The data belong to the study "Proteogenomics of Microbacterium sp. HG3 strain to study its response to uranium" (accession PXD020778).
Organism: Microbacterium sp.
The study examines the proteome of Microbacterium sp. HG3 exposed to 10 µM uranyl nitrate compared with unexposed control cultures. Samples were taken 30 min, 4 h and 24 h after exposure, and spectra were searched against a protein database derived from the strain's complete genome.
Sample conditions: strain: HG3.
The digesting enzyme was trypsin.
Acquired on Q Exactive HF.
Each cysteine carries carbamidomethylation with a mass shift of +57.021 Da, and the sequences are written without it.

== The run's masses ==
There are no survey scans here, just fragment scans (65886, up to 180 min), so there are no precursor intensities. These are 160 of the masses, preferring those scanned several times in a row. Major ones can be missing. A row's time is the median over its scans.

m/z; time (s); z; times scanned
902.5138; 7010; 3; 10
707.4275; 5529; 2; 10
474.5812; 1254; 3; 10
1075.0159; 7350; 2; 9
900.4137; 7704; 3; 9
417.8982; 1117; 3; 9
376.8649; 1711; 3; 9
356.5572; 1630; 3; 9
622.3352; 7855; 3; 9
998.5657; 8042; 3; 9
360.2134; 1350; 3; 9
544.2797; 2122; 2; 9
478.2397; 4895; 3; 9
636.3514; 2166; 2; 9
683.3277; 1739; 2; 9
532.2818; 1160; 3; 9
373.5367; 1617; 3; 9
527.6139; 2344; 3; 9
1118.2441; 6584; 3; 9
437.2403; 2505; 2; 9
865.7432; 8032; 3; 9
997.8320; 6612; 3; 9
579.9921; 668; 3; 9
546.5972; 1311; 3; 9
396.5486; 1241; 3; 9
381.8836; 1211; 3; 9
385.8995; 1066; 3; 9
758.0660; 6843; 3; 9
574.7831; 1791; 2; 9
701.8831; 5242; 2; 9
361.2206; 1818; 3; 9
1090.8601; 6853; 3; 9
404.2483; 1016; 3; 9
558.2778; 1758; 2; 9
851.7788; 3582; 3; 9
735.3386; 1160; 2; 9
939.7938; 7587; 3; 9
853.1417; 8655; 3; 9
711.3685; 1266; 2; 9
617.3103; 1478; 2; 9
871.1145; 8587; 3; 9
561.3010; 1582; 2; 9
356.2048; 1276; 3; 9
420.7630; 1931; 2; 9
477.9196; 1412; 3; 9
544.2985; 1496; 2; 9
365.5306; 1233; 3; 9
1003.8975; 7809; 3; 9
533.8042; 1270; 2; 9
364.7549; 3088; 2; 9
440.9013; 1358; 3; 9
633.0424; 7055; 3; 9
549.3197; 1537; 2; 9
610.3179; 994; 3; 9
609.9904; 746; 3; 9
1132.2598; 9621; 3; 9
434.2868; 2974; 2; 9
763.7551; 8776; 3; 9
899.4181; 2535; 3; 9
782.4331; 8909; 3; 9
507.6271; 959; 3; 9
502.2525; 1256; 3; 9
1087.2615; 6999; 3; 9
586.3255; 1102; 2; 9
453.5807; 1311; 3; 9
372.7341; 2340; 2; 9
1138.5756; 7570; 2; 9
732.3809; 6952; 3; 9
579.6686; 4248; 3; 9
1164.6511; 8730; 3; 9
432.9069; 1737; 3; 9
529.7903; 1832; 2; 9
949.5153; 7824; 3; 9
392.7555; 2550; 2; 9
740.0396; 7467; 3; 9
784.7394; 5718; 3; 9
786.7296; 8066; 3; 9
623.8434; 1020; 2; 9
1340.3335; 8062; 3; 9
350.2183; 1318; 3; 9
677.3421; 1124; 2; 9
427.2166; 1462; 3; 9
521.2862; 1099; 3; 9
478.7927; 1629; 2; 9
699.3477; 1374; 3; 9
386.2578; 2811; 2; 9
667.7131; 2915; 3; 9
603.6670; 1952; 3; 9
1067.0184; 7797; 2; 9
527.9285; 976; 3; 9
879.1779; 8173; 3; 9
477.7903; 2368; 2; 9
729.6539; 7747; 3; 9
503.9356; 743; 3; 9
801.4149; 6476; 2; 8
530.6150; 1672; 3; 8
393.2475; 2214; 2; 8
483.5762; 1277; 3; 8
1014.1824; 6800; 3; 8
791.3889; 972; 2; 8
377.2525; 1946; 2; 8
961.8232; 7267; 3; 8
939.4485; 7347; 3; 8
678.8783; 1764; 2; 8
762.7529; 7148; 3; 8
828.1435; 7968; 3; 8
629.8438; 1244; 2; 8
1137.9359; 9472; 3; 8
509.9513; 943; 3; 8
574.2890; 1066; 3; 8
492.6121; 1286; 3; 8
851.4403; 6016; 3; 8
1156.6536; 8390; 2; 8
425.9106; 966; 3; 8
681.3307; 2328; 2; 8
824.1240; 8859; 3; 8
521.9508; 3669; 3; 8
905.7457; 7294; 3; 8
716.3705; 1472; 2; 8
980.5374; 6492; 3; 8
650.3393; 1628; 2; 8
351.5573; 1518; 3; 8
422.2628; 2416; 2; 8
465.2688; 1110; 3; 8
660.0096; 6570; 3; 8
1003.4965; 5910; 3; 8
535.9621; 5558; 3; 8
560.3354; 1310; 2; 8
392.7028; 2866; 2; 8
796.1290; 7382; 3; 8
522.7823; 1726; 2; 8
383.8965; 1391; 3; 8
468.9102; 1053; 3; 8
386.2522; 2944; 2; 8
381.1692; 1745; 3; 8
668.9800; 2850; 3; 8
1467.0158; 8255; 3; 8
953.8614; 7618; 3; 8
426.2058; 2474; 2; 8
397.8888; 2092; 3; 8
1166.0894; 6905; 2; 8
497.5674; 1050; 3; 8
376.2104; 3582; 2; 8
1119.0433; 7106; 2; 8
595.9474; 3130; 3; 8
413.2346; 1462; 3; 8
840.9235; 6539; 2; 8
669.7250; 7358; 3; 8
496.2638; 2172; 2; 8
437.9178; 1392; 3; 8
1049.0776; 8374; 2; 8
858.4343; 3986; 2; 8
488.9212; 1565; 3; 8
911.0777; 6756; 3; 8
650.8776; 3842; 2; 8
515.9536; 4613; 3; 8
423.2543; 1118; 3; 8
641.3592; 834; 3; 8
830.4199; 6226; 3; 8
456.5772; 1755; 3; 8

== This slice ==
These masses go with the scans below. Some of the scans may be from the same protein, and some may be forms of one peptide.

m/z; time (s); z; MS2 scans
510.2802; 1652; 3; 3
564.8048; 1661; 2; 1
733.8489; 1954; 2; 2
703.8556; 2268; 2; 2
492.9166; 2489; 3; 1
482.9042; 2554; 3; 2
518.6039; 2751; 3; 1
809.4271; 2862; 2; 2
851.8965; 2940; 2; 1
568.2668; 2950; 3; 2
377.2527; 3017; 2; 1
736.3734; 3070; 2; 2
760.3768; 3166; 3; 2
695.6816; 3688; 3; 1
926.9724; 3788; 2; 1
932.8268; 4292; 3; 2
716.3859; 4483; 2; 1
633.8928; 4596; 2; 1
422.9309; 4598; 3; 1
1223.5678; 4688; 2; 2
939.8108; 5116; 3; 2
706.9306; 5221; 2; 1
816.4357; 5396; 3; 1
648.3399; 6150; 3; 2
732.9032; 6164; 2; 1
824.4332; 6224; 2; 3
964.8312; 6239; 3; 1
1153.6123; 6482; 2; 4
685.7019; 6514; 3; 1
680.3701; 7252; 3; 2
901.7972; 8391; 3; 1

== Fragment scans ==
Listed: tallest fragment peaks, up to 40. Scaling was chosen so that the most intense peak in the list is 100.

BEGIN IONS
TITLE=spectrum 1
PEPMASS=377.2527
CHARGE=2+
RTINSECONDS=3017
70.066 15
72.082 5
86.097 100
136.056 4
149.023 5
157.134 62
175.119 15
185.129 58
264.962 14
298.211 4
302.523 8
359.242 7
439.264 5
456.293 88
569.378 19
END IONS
Assignment: ALLPALR (confidence 0.90) or ALIPALR (confidence 0.10)
Marked peaks (best match): L/I immonium = 86.097, y4 = 456.293, a2 = 157.134, b2 = 185.129, y5 = 569.378, P immonium = 70.066, y1 = 175.119, y3 = 359.242, y4-NH3 = 439.264, b3 = 298.211

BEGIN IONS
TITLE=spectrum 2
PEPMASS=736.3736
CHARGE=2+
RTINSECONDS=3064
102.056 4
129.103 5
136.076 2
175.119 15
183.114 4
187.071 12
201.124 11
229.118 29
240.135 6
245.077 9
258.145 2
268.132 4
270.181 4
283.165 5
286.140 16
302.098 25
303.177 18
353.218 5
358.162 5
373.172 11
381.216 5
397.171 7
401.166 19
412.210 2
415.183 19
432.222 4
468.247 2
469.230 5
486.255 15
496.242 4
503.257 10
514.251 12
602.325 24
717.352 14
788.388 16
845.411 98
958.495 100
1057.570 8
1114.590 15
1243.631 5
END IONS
Assignment: LDEGVLGADVAEQR (confidence 0.99)
Marked peaks: y9 = 958.495, y8 = 845.411, b2 = 229.118, internal-DEG = 302.098, y5 = 602.325, b4 = 415.183, internal-DEGV = 401.166, y2 = 303.177, y7 = 788.388, internal-EGV = 286.140, a5 = 486.255, y11 = 1114.590, y1 = 175.119, y6 = 717.352, internal-EG = 187.071, b5 = 514.251, a2 = 201.124, y4 = 503.257, internal-DE = 245.077, y10 = 1057.570, b4-H2O = 397.171, b3 = 358.162, y12 = 1243.631, internal-EGV-H2O = 268.132, b5-H2O = 496.242, internal-GVL = 270.181, E immonium = 102.056, y3 = 432.222

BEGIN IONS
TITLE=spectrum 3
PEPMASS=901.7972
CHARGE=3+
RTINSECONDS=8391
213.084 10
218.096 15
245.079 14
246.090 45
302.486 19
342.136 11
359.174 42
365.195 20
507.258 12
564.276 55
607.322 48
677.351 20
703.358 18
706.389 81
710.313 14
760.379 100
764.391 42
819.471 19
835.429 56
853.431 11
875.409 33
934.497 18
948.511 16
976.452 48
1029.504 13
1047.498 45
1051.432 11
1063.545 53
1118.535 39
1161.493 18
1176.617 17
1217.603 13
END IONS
Assignment: IAADPQVSALMWGAEDLVASLGGTSSR selected as M+1 (confidence 0.90)
Marked peaks: y9 = 835.429, y6 = 564.276, y8 = 764.391, y7 = 677.351, y10 = 934.497, b10-H2O = 948.511, y5 = 507.258, b9 = 853.431

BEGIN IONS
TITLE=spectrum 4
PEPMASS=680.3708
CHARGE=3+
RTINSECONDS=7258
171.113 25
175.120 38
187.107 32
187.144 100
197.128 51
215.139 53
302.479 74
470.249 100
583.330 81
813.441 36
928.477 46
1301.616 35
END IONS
Assignment: LTLQGLLEGSVDMVIGTHR (confidence 0.90)
Marked peaks: a2 = 187.144, y4 = 470.249, y5 = 583.330, b2 = 215.139, b2-H2O = 197.128, y8 = 928.477, y1 = 175.120, y7 = 813.441, internal-SV = 187.107, internal-GL = 171.113

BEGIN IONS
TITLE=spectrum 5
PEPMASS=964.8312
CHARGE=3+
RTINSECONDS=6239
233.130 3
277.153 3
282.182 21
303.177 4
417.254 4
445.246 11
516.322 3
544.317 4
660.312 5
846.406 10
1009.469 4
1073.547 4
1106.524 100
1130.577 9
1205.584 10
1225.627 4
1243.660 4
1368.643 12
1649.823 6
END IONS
Assignment: SGAATVSEVSALGIPALYVPYSVGNGEQR (confidence 0.90)
Marked peaks: y10 = 1106.524, internal-IPA = 282.182, y12 = 1368.643, internal-PALY = 445.246, y8 = 846.406, y11 = 1205.584, b13 = 1130.577, y15 = 1649.823, y6 = 660.312, b12 = 1073.547, b14 = 1243.660, b14-H2O = 1225.627, y9 = 1009.469, y2 = 303.177, internal-PALYV = 544.317, internal-LY = 277.153

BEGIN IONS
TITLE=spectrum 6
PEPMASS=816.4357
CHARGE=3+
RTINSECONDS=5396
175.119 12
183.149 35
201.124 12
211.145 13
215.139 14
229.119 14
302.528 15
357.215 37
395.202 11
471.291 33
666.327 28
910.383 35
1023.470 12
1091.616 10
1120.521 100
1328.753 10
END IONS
Assignment: KIDPGKVFDLTLPLEDAAEGYR (confidence 0.90)
Marked peaks: y10 = 1120.521, b3 = 357.215, internal-LP-CO = 183.149, y8 = 910.383, y6 = 666.327, internal-LT = 215.139, internal-ID = 229.119, internal-LP = 211.145, y1 = 175.119, y9 = 1023.470, internal-ID-CO = 201.124, y3 = 395.202

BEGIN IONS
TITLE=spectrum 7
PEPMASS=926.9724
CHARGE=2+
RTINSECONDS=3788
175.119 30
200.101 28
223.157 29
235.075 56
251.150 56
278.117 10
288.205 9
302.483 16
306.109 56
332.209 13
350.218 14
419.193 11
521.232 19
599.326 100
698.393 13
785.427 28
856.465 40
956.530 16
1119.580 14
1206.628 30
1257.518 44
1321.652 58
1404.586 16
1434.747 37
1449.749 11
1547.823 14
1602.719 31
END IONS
Assignment: M[Oxidation]SALLDSYVASVPAQQR selected as M+1 (confidence 0.99)
Marked peaks: y5 = 599.326, b3 = 306.109, b2 = 235.075, y8 = 856.465, y1 = 175.119, y7 = 785.427, internal-AQ = 200.101, y6 = 698.393, b4 = 419.193, a3 = 278.117

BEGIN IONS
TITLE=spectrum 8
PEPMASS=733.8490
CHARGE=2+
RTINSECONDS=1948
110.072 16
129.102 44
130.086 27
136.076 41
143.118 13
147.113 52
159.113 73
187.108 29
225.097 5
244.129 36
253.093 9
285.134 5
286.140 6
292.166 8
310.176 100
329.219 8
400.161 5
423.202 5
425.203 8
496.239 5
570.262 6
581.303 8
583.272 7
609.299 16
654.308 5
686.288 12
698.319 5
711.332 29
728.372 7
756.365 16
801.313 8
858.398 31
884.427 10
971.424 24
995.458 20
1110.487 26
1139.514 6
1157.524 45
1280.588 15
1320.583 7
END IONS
Assignment: SVGIDHFGASADYK (confidence 0.99)
Marked peaks: y2 = 310.176, a2 = 159.113, y1 = 147.113, b12 = 1157.524, y1-H2O = 129.102, Y immonium = 136.076, b3 = 244.129, y8 = 858.398, b2 = 187.108, y7 = 711.332, y1-NH3 = 130.086, y10 = 1110.487, y9 = 995.458, H immonium = 110.072, b7 = 756.365, b6 = 609.299, y12 = 1280.588, b9 = 884.427, internal-DH = 253.093, y2-H2O = 292.166, y3 = 425.203, a6 = 581.303, b13 = 1320.583, y5 = 583.272, a7 = 728.372, b12-H2O = 1139.514, b12-H2O²⁺ = 570.262, internal-GID = 286.140, internal-HF = 285.134, y6 = 654.308, internal-GIDH = 423.202, internal-DH-CO = 225.097, internal-DHF = 400.161, y4 = 496.239

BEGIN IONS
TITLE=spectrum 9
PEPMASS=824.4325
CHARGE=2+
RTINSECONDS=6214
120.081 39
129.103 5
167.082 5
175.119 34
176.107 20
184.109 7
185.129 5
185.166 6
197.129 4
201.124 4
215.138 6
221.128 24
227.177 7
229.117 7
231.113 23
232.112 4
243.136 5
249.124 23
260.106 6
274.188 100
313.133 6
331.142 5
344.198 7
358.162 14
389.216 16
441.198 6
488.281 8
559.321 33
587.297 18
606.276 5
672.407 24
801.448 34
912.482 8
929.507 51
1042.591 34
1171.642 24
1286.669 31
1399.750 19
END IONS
Assignment: FTLDELQEIAVDVR (confidence 0.99)
Marked peaks: y2 = 274.188, y8 = 929.507, F immonium = 120.081, y7 = 801.448, y9 = 1042.591, y1 = 175.119, y5 = 559.321, y11 = 1286.669, a2 = 221.128, y10 = 1171.642, y6 = 672.407, b2-H2O = 231.113, b2 = 249.124, y12 = 1399.750, y3 = 389.216, internal-LDE = 358.162, y4 = 488.281, y8-NH3 = 912.482, b3-H2O = 344.198, internal-LD = 229.117, internal-TL = 215.138, internal-EL = 243.136, b5 = 606.276, internal-IA = 185.129, internal-LD-CO = 201.124, internal-TL-H2O = 197.129

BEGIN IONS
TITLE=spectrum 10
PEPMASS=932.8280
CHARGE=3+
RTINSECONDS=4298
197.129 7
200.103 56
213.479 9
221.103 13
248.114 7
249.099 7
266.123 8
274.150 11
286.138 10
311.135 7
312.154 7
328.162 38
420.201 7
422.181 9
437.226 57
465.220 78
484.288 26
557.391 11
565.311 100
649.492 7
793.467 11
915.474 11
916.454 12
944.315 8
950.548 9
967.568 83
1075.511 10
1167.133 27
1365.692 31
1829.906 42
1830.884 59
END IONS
Assignment: AQQHPDGLIDLSVGSPVDPTPDIIRR (confidence 0.60) or anything else (confidence 0.40)
Marked peaks: y8 = 967.568, b4 = 465.220, a4 = 437.226, b2 = 200.103, b18 = 1829.906, b3 = 328.162, y8²⁺ = 484.288, y4 = 557.391, b10 = 1075.511, internal-DGL = 286.138, y8-NH3 = 950.548, internal-QH = 266.123, internal-PVD = 312.154, internal-PV = 197.129, b3-NH3 = 311.135

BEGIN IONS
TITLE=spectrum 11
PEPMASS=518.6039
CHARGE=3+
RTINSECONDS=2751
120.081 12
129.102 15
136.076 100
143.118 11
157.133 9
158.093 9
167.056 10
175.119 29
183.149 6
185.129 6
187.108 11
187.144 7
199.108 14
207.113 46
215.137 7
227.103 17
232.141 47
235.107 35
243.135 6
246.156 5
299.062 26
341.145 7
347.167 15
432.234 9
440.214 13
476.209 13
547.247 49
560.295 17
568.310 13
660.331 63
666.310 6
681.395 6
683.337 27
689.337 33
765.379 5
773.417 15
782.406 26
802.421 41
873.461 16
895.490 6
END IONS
Assignment: IPEYYIDSERLR (confidence 0.60) or anything else (confidence 0.40)
Marked peaks: Y immonium = 136.076, y1 = 175.119, y1-NH3 = 158.093, b5 = 666.310, a2 = 183.149
Looks chimeric with: YAIEQWAR/2 at m/z 518.76, with b2 = 235.107, y2 = 246.156, y3 = 432.234, y4 = 560.295, y5 = 689.337, y6 = 802.421, y7 = 873.461

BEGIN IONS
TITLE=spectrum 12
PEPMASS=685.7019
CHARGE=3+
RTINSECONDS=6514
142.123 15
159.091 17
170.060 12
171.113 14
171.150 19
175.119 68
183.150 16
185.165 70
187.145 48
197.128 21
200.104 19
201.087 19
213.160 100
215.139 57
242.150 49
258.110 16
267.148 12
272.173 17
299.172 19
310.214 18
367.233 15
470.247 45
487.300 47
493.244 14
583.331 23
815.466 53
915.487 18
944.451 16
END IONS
Relative to scan 4, the neutral mass is about 15.99 Da heavier. Recurring here: that scan's b2, y1, y4 and y5.
Assignment: LTLQGLLEGSVDM[Oxidation]VIGTHR (confidence 0.90)
Marked peaks: y1 = 175.119, b2 = 215.139, a2 = 187.145, y4 = 470.247, y5 = 583.331, b2-H2O = 197.128, internal-LQG = 299.172, b3-H2O = 310.214

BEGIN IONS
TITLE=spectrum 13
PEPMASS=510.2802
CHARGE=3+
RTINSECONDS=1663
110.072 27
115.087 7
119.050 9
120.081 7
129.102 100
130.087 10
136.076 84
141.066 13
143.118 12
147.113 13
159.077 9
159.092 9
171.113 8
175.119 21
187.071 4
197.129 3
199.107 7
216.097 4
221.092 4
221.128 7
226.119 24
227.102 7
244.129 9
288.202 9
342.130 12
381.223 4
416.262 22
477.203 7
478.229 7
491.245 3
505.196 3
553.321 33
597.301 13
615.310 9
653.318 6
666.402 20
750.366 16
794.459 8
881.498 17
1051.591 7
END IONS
Assignment: ADKYGLSQLHQLR (confidence 0.99)
Marked peaks: Y immonium = 136.076, y4 = 553.321, H immonium = 110.072, y3 = 416.262, y1 = 175.119, y5 = 666.402, y7 = 881.498, internal-GL-CO = 143.118, a2 = 159.077, y2 = 288.202, internal-DK = 244.129, internal-GL = 171.113, y6 = 794.459, b4 = 478.229, y9 = 1051.591, internal-SQ = 216.097, b2 = 187.071, internal-YG = 221.092

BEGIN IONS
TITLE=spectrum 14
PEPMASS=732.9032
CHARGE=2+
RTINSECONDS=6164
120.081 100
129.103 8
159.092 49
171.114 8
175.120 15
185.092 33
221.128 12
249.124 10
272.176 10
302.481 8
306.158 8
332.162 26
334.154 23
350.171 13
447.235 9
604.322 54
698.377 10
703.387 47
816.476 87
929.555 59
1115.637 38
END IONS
Assignment: TTFWIIVPQGFR (confidence 0.99)
Marked peaks: F immonium = 120.081, y7 = 816.476, y8 = 929.555, y5 = 604.322, W immonium = 159.092, y6 = 703.387, y9 = 1115.637, b2-H2O = 185.092, b3-H2O = 332.162, internal-FW = 334.154, y1 = 175.120, b3 = 350.171, internal-TF-CO = 221.128, internal-TF = 249.124, internal-FW-CO = 306.158

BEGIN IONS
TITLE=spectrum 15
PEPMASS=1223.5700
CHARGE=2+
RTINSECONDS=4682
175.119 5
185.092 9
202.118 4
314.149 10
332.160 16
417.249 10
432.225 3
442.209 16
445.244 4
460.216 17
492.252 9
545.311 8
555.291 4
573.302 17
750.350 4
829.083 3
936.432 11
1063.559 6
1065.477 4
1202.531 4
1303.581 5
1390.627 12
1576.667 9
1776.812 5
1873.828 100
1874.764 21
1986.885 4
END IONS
Assignment: GAPSFIPAEWSTHEWSGNPYGR (confidence 0.99)
Marked peaks: y16 = 1873.828, b6 = 573.302, b5 = 460.216, b5-H2O = 442.209, internal-PSF = 332.160, y12 = 1390.627, y8 = 936.432, internal-PSF-H2O = 314.149, y4 = 492.252, y13 = 1576.667, internal-PS = 185.092, a6 = 545.311, y11 = 1303.581, y1 = 175.119, y9 = 1065.477, y17 = 1986.885, y7 = 750.350, y10 = 1202.531, b6-H2O = 555.291, internal-PSFI = 445.244, a5 = 432.225

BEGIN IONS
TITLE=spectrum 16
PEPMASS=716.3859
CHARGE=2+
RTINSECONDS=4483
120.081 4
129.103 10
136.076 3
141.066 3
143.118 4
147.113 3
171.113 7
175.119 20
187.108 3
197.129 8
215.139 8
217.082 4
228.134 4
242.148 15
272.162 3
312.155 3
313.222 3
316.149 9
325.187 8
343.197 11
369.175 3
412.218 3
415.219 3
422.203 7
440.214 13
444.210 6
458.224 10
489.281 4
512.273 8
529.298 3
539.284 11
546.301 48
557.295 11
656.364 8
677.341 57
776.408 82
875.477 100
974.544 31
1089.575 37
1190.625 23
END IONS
Assignment: AGLTDVVVMGSNLR (confidence 0.99)
Marked peaks: y8 = 875.477, y7 = 776.408, y6 = 677.341, y5 = 546.301, y10 = 1089.575, y9 = 974.544, y11 = 1190.625, y1 = 175.119, b3 = 242.148, b5-H2O = 440.214, b6-H2O = 539.284, b4 = 343.197, b6 = 557.295, b5 = 458.224, internal-TDV = 316.149, b4-H2O = 325.187, b7 = 656.364, internal-LT = 215.139, internal-LT-H2O = 197.129, internal-GL = 171.113, internal-GL-CO = 143.118, internal-NL = 228.134, y4 = 489.281, internal-TD = 217.082, internal-TDVV = 415.219, internal-GLT = 272.162, a6 = 529.298

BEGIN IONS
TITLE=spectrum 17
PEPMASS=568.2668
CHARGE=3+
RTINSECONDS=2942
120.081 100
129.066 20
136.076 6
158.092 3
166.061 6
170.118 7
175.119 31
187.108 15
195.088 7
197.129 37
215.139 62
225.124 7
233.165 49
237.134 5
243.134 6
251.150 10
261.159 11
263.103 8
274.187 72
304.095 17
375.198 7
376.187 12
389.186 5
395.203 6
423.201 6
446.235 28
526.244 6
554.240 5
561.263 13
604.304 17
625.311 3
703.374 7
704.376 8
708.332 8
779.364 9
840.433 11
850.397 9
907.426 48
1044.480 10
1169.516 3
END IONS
Assignment: EIMGDIHGAAFDAAER (confidence 0.99)
Marked peaks: F immonium = 120.081, a2 = 215.139, y9 = 907.426, y1 = 175.119, y4 = 446.235, internal-GA = 129.066, internal-MGD = 304.095, y5 = 561.263, internal-IH = 251.150, y10 = 1044.480, y8 = 850.397, y7 = 779.364, internal-FD = 263.103, y6 = 708.332, y3 = 375.198, b2-H2O = 225.124, internal-HG = 195.088, internal-GDIH = 423.201, b2 = 243.134, y1-NH3 = 158.092
Looks chimeric with: LFDVSGGSVHVGGTDVR/3 at m/z 567.96, with b2 = 261.159, y2 = 274.187, b3 = 376.187, y6 = 604.304, y7 = 703.374, y8 = 840.433

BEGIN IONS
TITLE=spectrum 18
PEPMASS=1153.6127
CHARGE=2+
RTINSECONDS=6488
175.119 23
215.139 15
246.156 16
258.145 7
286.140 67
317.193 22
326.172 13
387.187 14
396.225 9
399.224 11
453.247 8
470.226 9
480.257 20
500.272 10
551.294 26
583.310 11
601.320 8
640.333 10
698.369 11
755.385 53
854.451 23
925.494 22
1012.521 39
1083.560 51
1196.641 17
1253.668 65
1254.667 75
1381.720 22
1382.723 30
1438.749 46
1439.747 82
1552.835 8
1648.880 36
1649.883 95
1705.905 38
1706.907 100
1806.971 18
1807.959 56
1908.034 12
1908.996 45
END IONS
Assignment: GVEITTGPLGQGLASAVGFAYAAR (confidence 0.99)
Marked peaks: y13 isotope = 1254.667, b3 = 286.140, y13 = 1253.668, y11 = 1083.560, y15 = 1438.749, y10 = 1012.521, y18 = 1705.905, y17 = 1648.880, b15 isotope = 1382.723, y5 = 551.294, y1 = 175.119, y8 = 854.451, y3 = 317.193, b15 = 1381.720, b10 = 925.494, y4 = 480.257, y12 = 1196.641, y2 = 246.156, internal-IT = 215.139, y6 = 698.369, b6-H2O = 583.310, b4 = 399.224, b5 = 500.272, b7-H2O = 640.333, internal-PLGQ = 396.225, internal-PLGQG = 453.247, b6 = 601.320, a3 = 258.145

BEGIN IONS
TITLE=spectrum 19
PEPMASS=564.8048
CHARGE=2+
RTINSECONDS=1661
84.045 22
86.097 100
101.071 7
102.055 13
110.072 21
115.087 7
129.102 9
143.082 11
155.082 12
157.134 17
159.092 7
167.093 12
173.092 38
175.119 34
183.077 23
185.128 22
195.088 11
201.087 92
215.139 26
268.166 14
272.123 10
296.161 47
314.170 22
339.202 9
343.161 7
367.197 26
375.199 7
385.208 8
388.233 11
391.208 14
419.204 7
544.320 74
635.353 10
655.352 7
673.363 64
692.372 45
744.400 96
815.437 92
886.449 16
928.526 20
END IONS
Assignment: EALAAEGVNVR (confidence 0.99)
Marked peaks: L/I immonium = 86.097, y7 = 744.400, b2 = 201.087, y8 = 815.437, y5 = 544.320, y6 = 673.363, b3-H2O = 296.161, a2 = 173.092, y1 = 175.119, b4-H2O = 367.197, b2-H2O = 183.077, internal-AL = 185.128, E-H2O immonium = 84.045, b3 = 314.170, y9 = 928.526, internal-AL-CO = 157.134, a1 = 102.055, internal-AA = 143.082, y3 = 388.233, internal-AAE = 272.123, b4 = 385.208, internal-AA-CO = 115.087, y6-H2O = 655.352
Looks chimeric with: EIGHGFLAER/2 at m/z 564.79, with y3 = 375.199, y5 = 635.353, y6 = 692.372, y8 = 886.449

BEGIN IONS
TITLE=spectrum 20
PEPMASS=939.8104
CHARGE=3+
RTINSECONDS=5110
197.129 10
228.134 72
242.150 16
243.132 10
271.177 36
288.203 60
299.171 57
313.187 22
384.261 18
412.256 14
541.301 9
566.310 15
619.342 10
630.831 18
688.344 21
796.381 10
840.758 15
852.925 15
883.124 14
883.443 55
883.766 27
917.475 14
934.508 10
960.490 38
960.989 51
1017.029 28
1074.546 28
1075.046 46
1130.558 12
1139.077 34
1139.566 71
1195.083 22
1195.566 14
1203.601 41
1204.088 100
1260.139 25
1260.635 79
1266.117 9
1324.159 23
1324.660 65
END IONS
Assignment: AVGALEEDISKLTDDELRNETTELR (confidence 0.99)
Marked peaks: b3 = 228.134, y23²⁺ isotope = 1324.660, y2 = 288.203, b4 = 299.171, y16²⁺ isotope = 960.989, y18²⁺ isotope = 1075.046, y16²⁺ = 960.490, y2-NH3 = 271.177, y19²⁺ = 1139.077, y17²⁺ = 1017.029, y18²⁺ = 1074.546, y21²⁺ = 1260.139, y23²⁺ = 1324.159, y20-NH3²⁺ = 1195.083, y11²⁺ = 688.344, a5 = 384.261, y10²⁺ = 630.831, internal-GAL = 242.150, y9²⁺ = 566.310, y14²⁺ = 852.925, b5 = 412.256, y19-NH3²⁺ = 1130.558, y13²⁺ = 796.381, internal-LE = 243.132, y5 = 619.342, b6 = 541.301

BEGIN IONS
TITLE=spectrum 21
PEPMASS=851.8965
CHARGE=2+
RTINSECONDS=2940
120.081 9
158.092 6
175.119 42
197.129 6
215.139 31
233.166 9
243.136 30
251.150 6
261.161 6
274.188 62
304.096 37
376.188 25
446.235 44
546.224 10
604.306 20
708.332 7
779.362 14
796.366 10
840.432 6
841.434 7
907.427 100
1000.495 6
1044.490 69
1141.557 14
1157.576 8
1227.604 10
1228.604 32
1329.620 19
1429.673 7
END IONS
The same neutral mass as scan 17, in a different charge state and at about the same time. Shared peaks include that scan's b2, y1, y4, y6, y7, y9 and y10.
Assignment: EIMGDIHGAAFDAAER (confidence 0.99)
Marked peaks: y9 = 907.427, y10 = 1044.490, y4 = 446.235, y1 = 175.119, internal-MGD = 304.096, a2 = 215.139, b2 = 243.136, y13 = 1329.620, y7 = 779.362, b7 = 796.366, b5 = 546.224, F immonium = 120.081, y11 = 1157.576, y6 = 708.332, internal-IH = 251.150, y1-NH3 = 158.092
Looks chimeric with: LFDVSGGSVHVGGTDVR/2 at m/z 851.43, with b2 = 261.161, y2 = 274.188, b3 = 376.188, y6 = 604.306, y8 = 840.432, y13 = 1227.604

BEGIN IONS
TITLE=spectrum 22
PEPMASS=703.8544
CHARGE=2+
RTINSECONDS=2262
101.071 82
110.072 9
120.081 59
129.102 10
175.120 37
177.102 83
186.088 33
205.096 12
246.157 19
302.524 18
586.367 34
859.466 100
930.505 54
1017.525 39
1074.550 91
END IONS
Assignment: GFQGSAGTDVAGIAR (confidence 0.99)
Marked peaks: y9 = 859.466, y12 = 1074.550, a2 = 177.102, Q immonium = 101.071, F immonium = 120.081, y10 = 930.505, y11 = 1017.525, y1 = 175.120, y6 = 586.367, internal-QG = 186.088, y2 = 246.157, b2 = 205.096

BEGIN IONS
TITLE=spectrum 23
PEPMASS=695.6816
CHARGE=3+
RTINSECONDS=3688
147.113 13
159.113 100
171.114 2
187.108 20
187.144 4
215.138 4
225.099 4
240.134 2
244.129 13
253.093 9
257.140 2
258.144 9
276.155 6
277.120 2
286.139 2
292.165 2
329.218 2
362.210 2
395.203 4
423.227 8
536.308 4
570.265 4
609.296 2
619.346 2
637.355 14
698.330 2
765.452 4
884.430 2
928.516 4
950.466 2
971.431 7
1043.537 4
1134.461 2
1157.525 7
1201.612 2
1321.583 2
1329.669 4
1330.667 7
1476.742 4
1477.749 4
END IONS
Relative to scan 8, the neutral mass is about 618.34 Da heavier. Recurring here: that scan's b2, b3, b6, b9, b12 and y1. Shifted by that mass: scan 8's y2 to 928.516 (y7 here), y3 to 1043.537 (y8 here), y5 to 1201.612 (y10 here), y7 to 1329.669 (y12 here), y8 to 1476.742 (y13 here).
Assignment: SVGIDHFGASADYKTLFEK (confidence 0.99)
Marked peaks: a2 = 159.113, b2 = 187.108, y5 = 637.355, b3 = 244.129, y1 = 147.113, y2-H2O = 258.144, internal-DH = 253.093, y3 = 423.227, b12 = 1157.525, y12 isotope = 1330.667, y2 = 276.155, b12-H2O²⁺ = 570.265, y13 isotope = 1477.749, y4 = 536.308, y13 = 1476.742, y8 = 1043.537, y7 = 928.516, internal-TL = 215.138, y6 = 765.452, y12 = 1329.669, internal-DH-CO = 225.099, internal-TL-CO = 187.144, y10 = 1201.612, internal-GID = 286.139, internal-YK = 292.165, internal-FE = 277.120, internal-GI = 171.114, b9 = 884.430, y5-H2O = 619.346, b6 = 609.296, internal-TLF = 362.210

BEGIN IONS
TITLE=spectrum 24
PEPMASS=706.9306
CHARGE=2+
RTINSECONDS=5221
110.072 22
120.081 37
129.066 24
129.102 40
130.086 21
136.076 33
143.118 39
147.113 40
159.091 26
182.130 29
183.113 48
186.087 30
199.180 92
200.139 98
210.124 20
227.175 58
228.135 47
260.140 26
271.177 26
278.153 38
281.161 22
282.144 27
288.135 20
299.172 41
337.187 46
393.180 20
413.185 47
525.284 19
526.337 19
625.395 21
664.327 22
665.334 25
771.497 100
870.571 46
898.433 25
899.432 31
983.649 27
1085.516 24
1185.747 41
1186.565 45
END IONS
Assignment: QVAMLVPTTLLVK (confidence 0.99)
Marked peaks: y7 = 771.497, a2 = 200.139, internal-LL-CO = 199.180, internal-LL = 227.175, b4-NH3 = 413.185, b2 = 228.135, y8 = 870.571, b3 = 299.172, y11 = 1185.747, y1 = 147.113, y1-H2O = 129.102, b3-NH3 = 282.144, y9 = 983.649, a3 = 271.177, b3-H2O = 281.161, y1-NH3 = 130.086, internal-PTTLLV = 625.395, b2-H2O = 210.124, b5-H2O = 525.284

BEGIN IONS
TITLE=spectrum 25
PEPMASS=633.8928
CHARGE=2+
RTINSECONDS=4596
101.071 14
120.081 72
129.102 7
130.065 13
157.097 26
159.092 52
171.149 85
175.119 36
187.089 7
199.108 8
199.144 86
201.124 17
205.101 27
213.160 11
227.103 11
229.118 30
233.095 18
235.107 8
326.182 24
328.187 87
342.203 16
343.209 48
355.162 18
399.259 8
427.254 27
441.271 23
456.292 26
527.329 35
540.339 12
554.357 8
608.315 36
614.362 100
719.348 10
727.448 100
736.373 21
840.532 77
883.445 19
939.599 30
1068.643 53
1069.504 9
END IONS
Assignment: VVEVLLSAIPAR (confidence 0.99)
Marked peaks: y6 = 614.362, y7 = 727.448, b3 = 328.187, b2 = 199.144, a2 = 171.149, y8 = 840.532, y10 = 1068.643, y3 = 343.209, y1 = 175.119, y5 = 527.329, internal-VE = 229.118, y9 = 939.599, b4 = 427.254, y4 = 456.292, y3-NH3 = 326.182, internal-VEVL = 441.271, internal-LS = 201.124, internal-EVL = 342.203, b5 = 540.339, internal-VL = 213.160, a4 = 399.259

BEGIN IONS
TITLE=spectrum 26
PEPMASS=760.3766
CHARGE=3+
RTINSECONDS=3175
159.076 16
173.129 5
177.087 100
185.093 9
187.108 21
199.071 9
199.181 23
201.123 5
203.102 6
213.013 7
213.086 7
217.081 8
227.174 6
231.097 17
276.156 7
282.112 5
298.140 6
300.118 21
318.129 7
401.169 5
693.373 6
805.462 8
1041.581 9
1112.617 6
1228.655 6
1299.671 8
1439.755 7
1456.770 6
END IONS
Assignment: LIDNHVLHVADASATTDTEVSA (confidence 0.90)
Marked peaks: y2 = 177.087, a2 = 199.181, internal-VS = 187.108, internal-TTD-H2O = 300.118, internal-TE = 231.097, y2-H2O = 159.076, internal-TD-H2O = 199.071, b9 = 1041.581, internal-TT-H2O = 185.093, internal-TD = 217.081, b7 = 805.462, y3 = 276.156, internal-TE-H2O = 213.086, b14-NH3 = 1439.755, internal-TTD = 318.129, b13²⁺ = 693.373, b2 = 227.174, b10 = 1112.617, internal-TT = 203.102, b14 = 1456.770

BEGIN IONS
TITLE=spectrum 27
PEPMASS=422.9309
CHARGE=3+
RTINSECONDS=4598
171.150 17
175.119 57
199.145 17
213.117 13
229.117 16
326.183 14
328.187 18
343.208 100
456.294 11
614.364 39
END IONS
The same neutral mass as scan 25, at another charge and at about the same time. Recurring here: scan 25's b2, b3, y1, y3, y4 and y6.
Assignment: VVEVLLSAIPAR (confidence 0.99)
Marked peaks: y3 = 343.208, y1 = 175.119, y6 = 614.364, b3 = 328.187, a2 = 171.150, b2 = 199.145, internal-VE = 229.117, y3-NH3 = 326.183, y4 = 456.294

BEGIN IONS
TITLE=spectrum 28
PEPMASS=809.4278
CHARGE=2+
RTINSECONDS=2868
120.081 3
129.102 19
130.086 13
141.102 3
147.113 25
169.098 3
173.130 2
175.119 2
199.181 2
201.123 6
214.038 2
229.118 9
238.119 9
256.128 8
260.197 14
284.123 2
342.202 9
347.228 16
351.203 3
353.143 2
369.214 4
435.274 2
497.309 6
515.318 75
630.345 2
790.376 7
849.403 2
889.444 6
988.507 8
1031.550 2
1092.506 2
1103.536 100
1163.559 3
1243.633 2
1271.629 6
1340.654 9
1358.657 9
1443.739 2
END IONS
Assignment: FLRDEEVVDPASLK (confidence 0.99)
Marked peaks: b9 = 1103.536, y5 = 515.318, y1 = 147.113, y1-H2O = 129.102, y3 = 347.228, y2 = 260.197, y1-NH3 = 130.086, internal-EV = 229.118, b12 = 1358.657, internal-PAS-H2O = 238.119, b12-H2O = 1340.654, b8 = 988.507, internal-PAS = 256.128, b6 = 790.376, b7 = 889.444, y5-H2O = 497.309, internal-SL = 201.123, b11 = 1271.629, internal-PASL = 369.214, F immonium = 120.081, internal-PA-CO = 141.102, internal-PA = 169.098, internal-DPA = 284.123, y6 = 630.345, a11 = 1243.633, internal-SL-CO = 173.130

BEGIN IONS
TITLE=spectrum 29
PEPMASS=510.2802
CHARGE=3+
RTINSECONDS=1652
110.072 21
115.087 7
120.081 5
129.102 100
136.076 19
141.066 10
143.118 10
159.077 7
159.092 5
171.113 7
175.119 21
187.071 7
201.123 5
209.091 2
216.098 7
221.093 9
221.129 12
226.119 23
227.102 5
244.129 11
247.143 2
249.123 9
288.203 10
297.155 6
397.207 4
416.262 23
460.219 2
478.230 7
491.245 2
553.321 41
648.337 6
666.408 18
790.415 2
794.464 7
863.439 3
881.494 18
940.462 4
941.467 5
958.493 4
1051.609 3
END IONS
The same precursor as scan 13 and at about the same time. Recurring here: scan 13's y1, y2, y3, y4, y5, y6, y7 and y9.
Assignment: ADKYGLSQLHQLR (confidence 0.99)
Marked peaks: y4 = 553.321, y3 = 416.262, y1 = 175.119, H immonium = 110.072, Y immonium = 136.076, y5 = 666.408, y7 = 881.494, internal-DK = 244.129, internal-GL-CO = 143.118, y2 = 288.203, internal-YG = 221.093, a2 = 159.077, internal-SQ = 216.098, b4 = 478.230, y6 = 794.464, b2 = 187.071, internal-GL = 171.113, b6 = 648.337, b3-H2O = 297.155, internal-LS = 201.123, b9-H2O = 958.493, y9 = 1051.609, b4-H2O = 460.219

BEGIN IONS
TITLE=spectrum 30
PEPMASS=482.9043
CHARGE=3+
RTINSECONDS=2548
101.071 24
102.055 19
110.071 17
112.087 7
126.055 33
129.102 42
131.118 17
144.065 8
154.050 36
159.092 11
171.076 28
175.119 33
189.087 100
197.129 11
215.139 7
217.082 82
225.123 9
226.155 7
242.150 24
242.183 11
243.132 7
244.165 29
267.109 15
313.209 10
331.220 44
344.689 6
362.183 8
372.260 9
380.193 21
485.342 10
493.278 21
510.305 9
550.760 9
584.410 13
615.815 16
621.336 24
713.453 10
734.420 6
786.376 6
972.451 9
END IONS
Assignment: SELQWDEIDRR (confidence 0.90)
Marked peaks: a2 = 189.087, b2 = 217.082, y2 = 331.220, y1 = 175.119, Q immonium = 101.071, E immonium = 102.055, y9²⁺ = 615.815, W immonium = 159.092, y2-H2O = 313.209, y7-NH3 = 972.451, y8-NH3²⁺ = 550.760, R-NH3 immonium = 112.087, y6-NH3 = 786.376, y5²⁺ = 344.689
Looks chimeric with: HEILQLEVLKPK/3 at m/z 482.96, with y2 = 244.165, b2 = 267.109, y3 = 372.260, b3 = 380.193, y4 = 485.342, b4 = 493.278, y5 = 584.410, b5 = 621.336, y6 = 713.453, b6 = 734.420

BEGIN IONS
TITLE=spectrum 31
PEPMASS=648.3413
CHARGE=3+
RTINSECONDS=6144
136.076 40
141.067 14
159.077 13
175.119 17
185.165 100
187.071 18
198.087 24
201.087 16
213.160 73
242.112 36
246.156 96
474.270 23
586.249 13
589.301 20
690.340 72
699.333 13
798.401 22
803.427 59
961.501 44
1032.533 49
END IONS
Assignment: LVAAGDAEAIASALTDIDAR (confidence 0.99)
Marked peaks: a2 = 185.165, y2 = 246.156, b2 = 213.160, y6 = 690.340, y7 = 803.427, y10 = 1032.533, y9 = 961.501, y4 = 474.270, b9 = 798.401, y5 = 589.301, internal-DA = 187.071, y1 = 175.119, internal-AE = 201.087, internal-AS-H2O = 141.067, internal-AS = 159.077

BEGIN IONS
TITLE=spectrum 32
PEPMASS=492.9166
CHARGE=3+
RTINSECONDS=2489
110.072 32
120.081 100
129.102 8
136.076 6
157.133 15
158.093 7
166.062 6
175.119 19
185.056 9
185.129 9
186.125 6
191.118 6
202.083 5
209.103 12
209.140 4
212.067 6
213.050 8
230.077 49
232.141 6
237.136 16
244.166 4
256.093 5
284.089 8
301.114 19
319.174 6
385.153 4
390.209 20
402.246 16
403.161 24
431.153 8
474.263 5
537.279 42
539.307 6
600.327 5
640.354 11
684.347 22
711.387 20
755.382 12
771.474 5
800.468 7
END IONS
Assignment: [Gln->pyro-Glu]-QGDFVVHATHGIGR (confidence 0.99)
Marked peaks: F immonium = 120.081, H immonium = 110.072, a4 = 403.161, y7 = 711.387, y1 = 175.119, y4 = 402.246, internal-VH = 237.136, internal-HA = 209.103, y6 = 640.354, b3 = 284.089, b4 = 431.153, y1-NH3 = 158.093, y2 = 232.141, y5 = 539.307, a3 = 256.093, y9²⁺ = 474.263, internal-VH-CO = 209.140
Looks chimeric with: DNAFFASGR/2 at m/z 492.73, with b2 = 230.077, b3 = 301.114, y3 = 319.174, y4 = 390.209, y5 = 537.279, y6 = 684.347, y7 = 755.382

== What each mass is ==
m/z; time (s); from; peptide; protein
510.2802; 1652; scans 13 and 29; ADKYGLSQLHQLR; mfd
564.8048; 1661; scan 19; EALAAEGVNVR; Transketolase (A0A4Y4BAK9)
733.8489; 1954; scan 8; SVGIDHFGASADYK; Transketolase (A0A4Y4BAK9)
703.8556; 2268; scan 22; GFQGSAGTDVAGIAR; -
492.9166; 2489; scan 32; [Gln->pyro-Glu]-QGDFVVHATHGIGR; mfd
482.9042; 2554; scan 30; SELQWDEIDRR; Transketolase (A0A4Y4BAK9)
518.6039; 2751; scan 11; IPEYYIDSERLR (uncertain); mfd, if the peptide is right
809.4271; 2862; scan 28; FLRDEEVVDPASLK; -
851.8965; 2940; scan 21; EIMGDIHGAAFDAAER; -
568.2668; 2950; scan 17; EIMGDIHGAAFDAAER; -
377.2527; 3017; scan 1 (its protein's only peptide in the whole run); ALLPALR; Amylo-alpha-1,6-glucosidase (A0AAD3X062) (rests on one peptide)
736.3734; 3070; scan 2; LDEGVLGADVAEQR; -
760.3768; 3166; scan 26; LIDNHVLHVADASATTDTEVSA; -
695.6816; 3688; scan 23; SVGIDHFGASADYKTLFEK; Transketolase (A0A4Y4BAK9)
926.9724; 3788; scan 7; M[Oxidation]SALLDSYVASVPAQQR selected as M+1; -
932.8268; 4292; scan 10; AQQHPDGLIDLSVGSPVDPTPDIIRR (uncertain); -
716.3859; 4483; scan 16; AGLTDVVVMGSNLR; mfd
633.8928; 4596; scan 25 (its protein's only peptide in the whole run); VVEVLLSAIPAR; ABC transporter permease (A0ACD4B5Q7) (rests on one peptide)
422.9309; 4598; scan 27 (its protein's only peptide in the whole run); VVEVLLSAIPAR; ABC transporter permease (A0ACD4B5Q7) (rests on one peptide)
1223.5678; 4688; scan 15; GAPSFIPAEWSTHEWSGNPYGR; Transketolase (A0A4Y4BAK9)
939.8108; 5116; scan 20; AVGALEEDISKLTDDELRNETTELR; -
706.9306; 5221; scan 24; QVAMLVPTTLLVK; mfd
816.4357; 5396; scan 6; KIDPGKVFDLTLPLEDAAEGYR; -
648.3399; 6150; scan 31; LVAAGDAEAIASALTDIDAR; -
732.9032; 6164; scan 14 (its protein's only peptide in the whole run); TTFWIIVPQGFR; Amino acid ABC transporter permease (A0A4Y4B8R8) (rests on one peptide)
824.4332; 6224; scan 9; FTLDELQEIAVDVR; L-lactate dehydrogenase (A0ACD4BB00)
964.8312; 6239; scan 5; SGAATVSEVSALGIPALYVPYSVGNGEQR; -
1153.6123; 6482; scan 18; GVEITTGPLGQGLASAVGFAYAAR; Transketolase (A0A4Y4BAK9)
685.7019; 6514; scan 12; LTLQGLLEGSVDM[Oxidation]VIGTHR; mfd
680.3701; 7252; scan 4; LTLQGLLEGSVDMVIGTHR; mfd
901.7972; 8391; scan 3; IAADPQVSALMWGAEDLVASLGGTSSR selected as M+1; -

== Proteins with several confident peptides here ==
- Scans 4, 12, 13, 16, 24, 29 and 32: 5 peptides of Transcription-repair coupling factor (mfd, A0ACD4B2W8, Microbacterium maritypicum). These scans cover residues 502-515, 685-697, 728-746, 922-934 and 1106-1119 of its 1191 residues. Scan 11 may belong here too.
- Scans 8, 15, 18, 19, 23 and 30: 6 peptides of Transketolase (MLI01_27340, A0A4Y4BAK9, Microbacterium maritypicum). These scans cover residues 4-14, 116-139, 406-427, 602-612 and 662-680 of its 705 residues.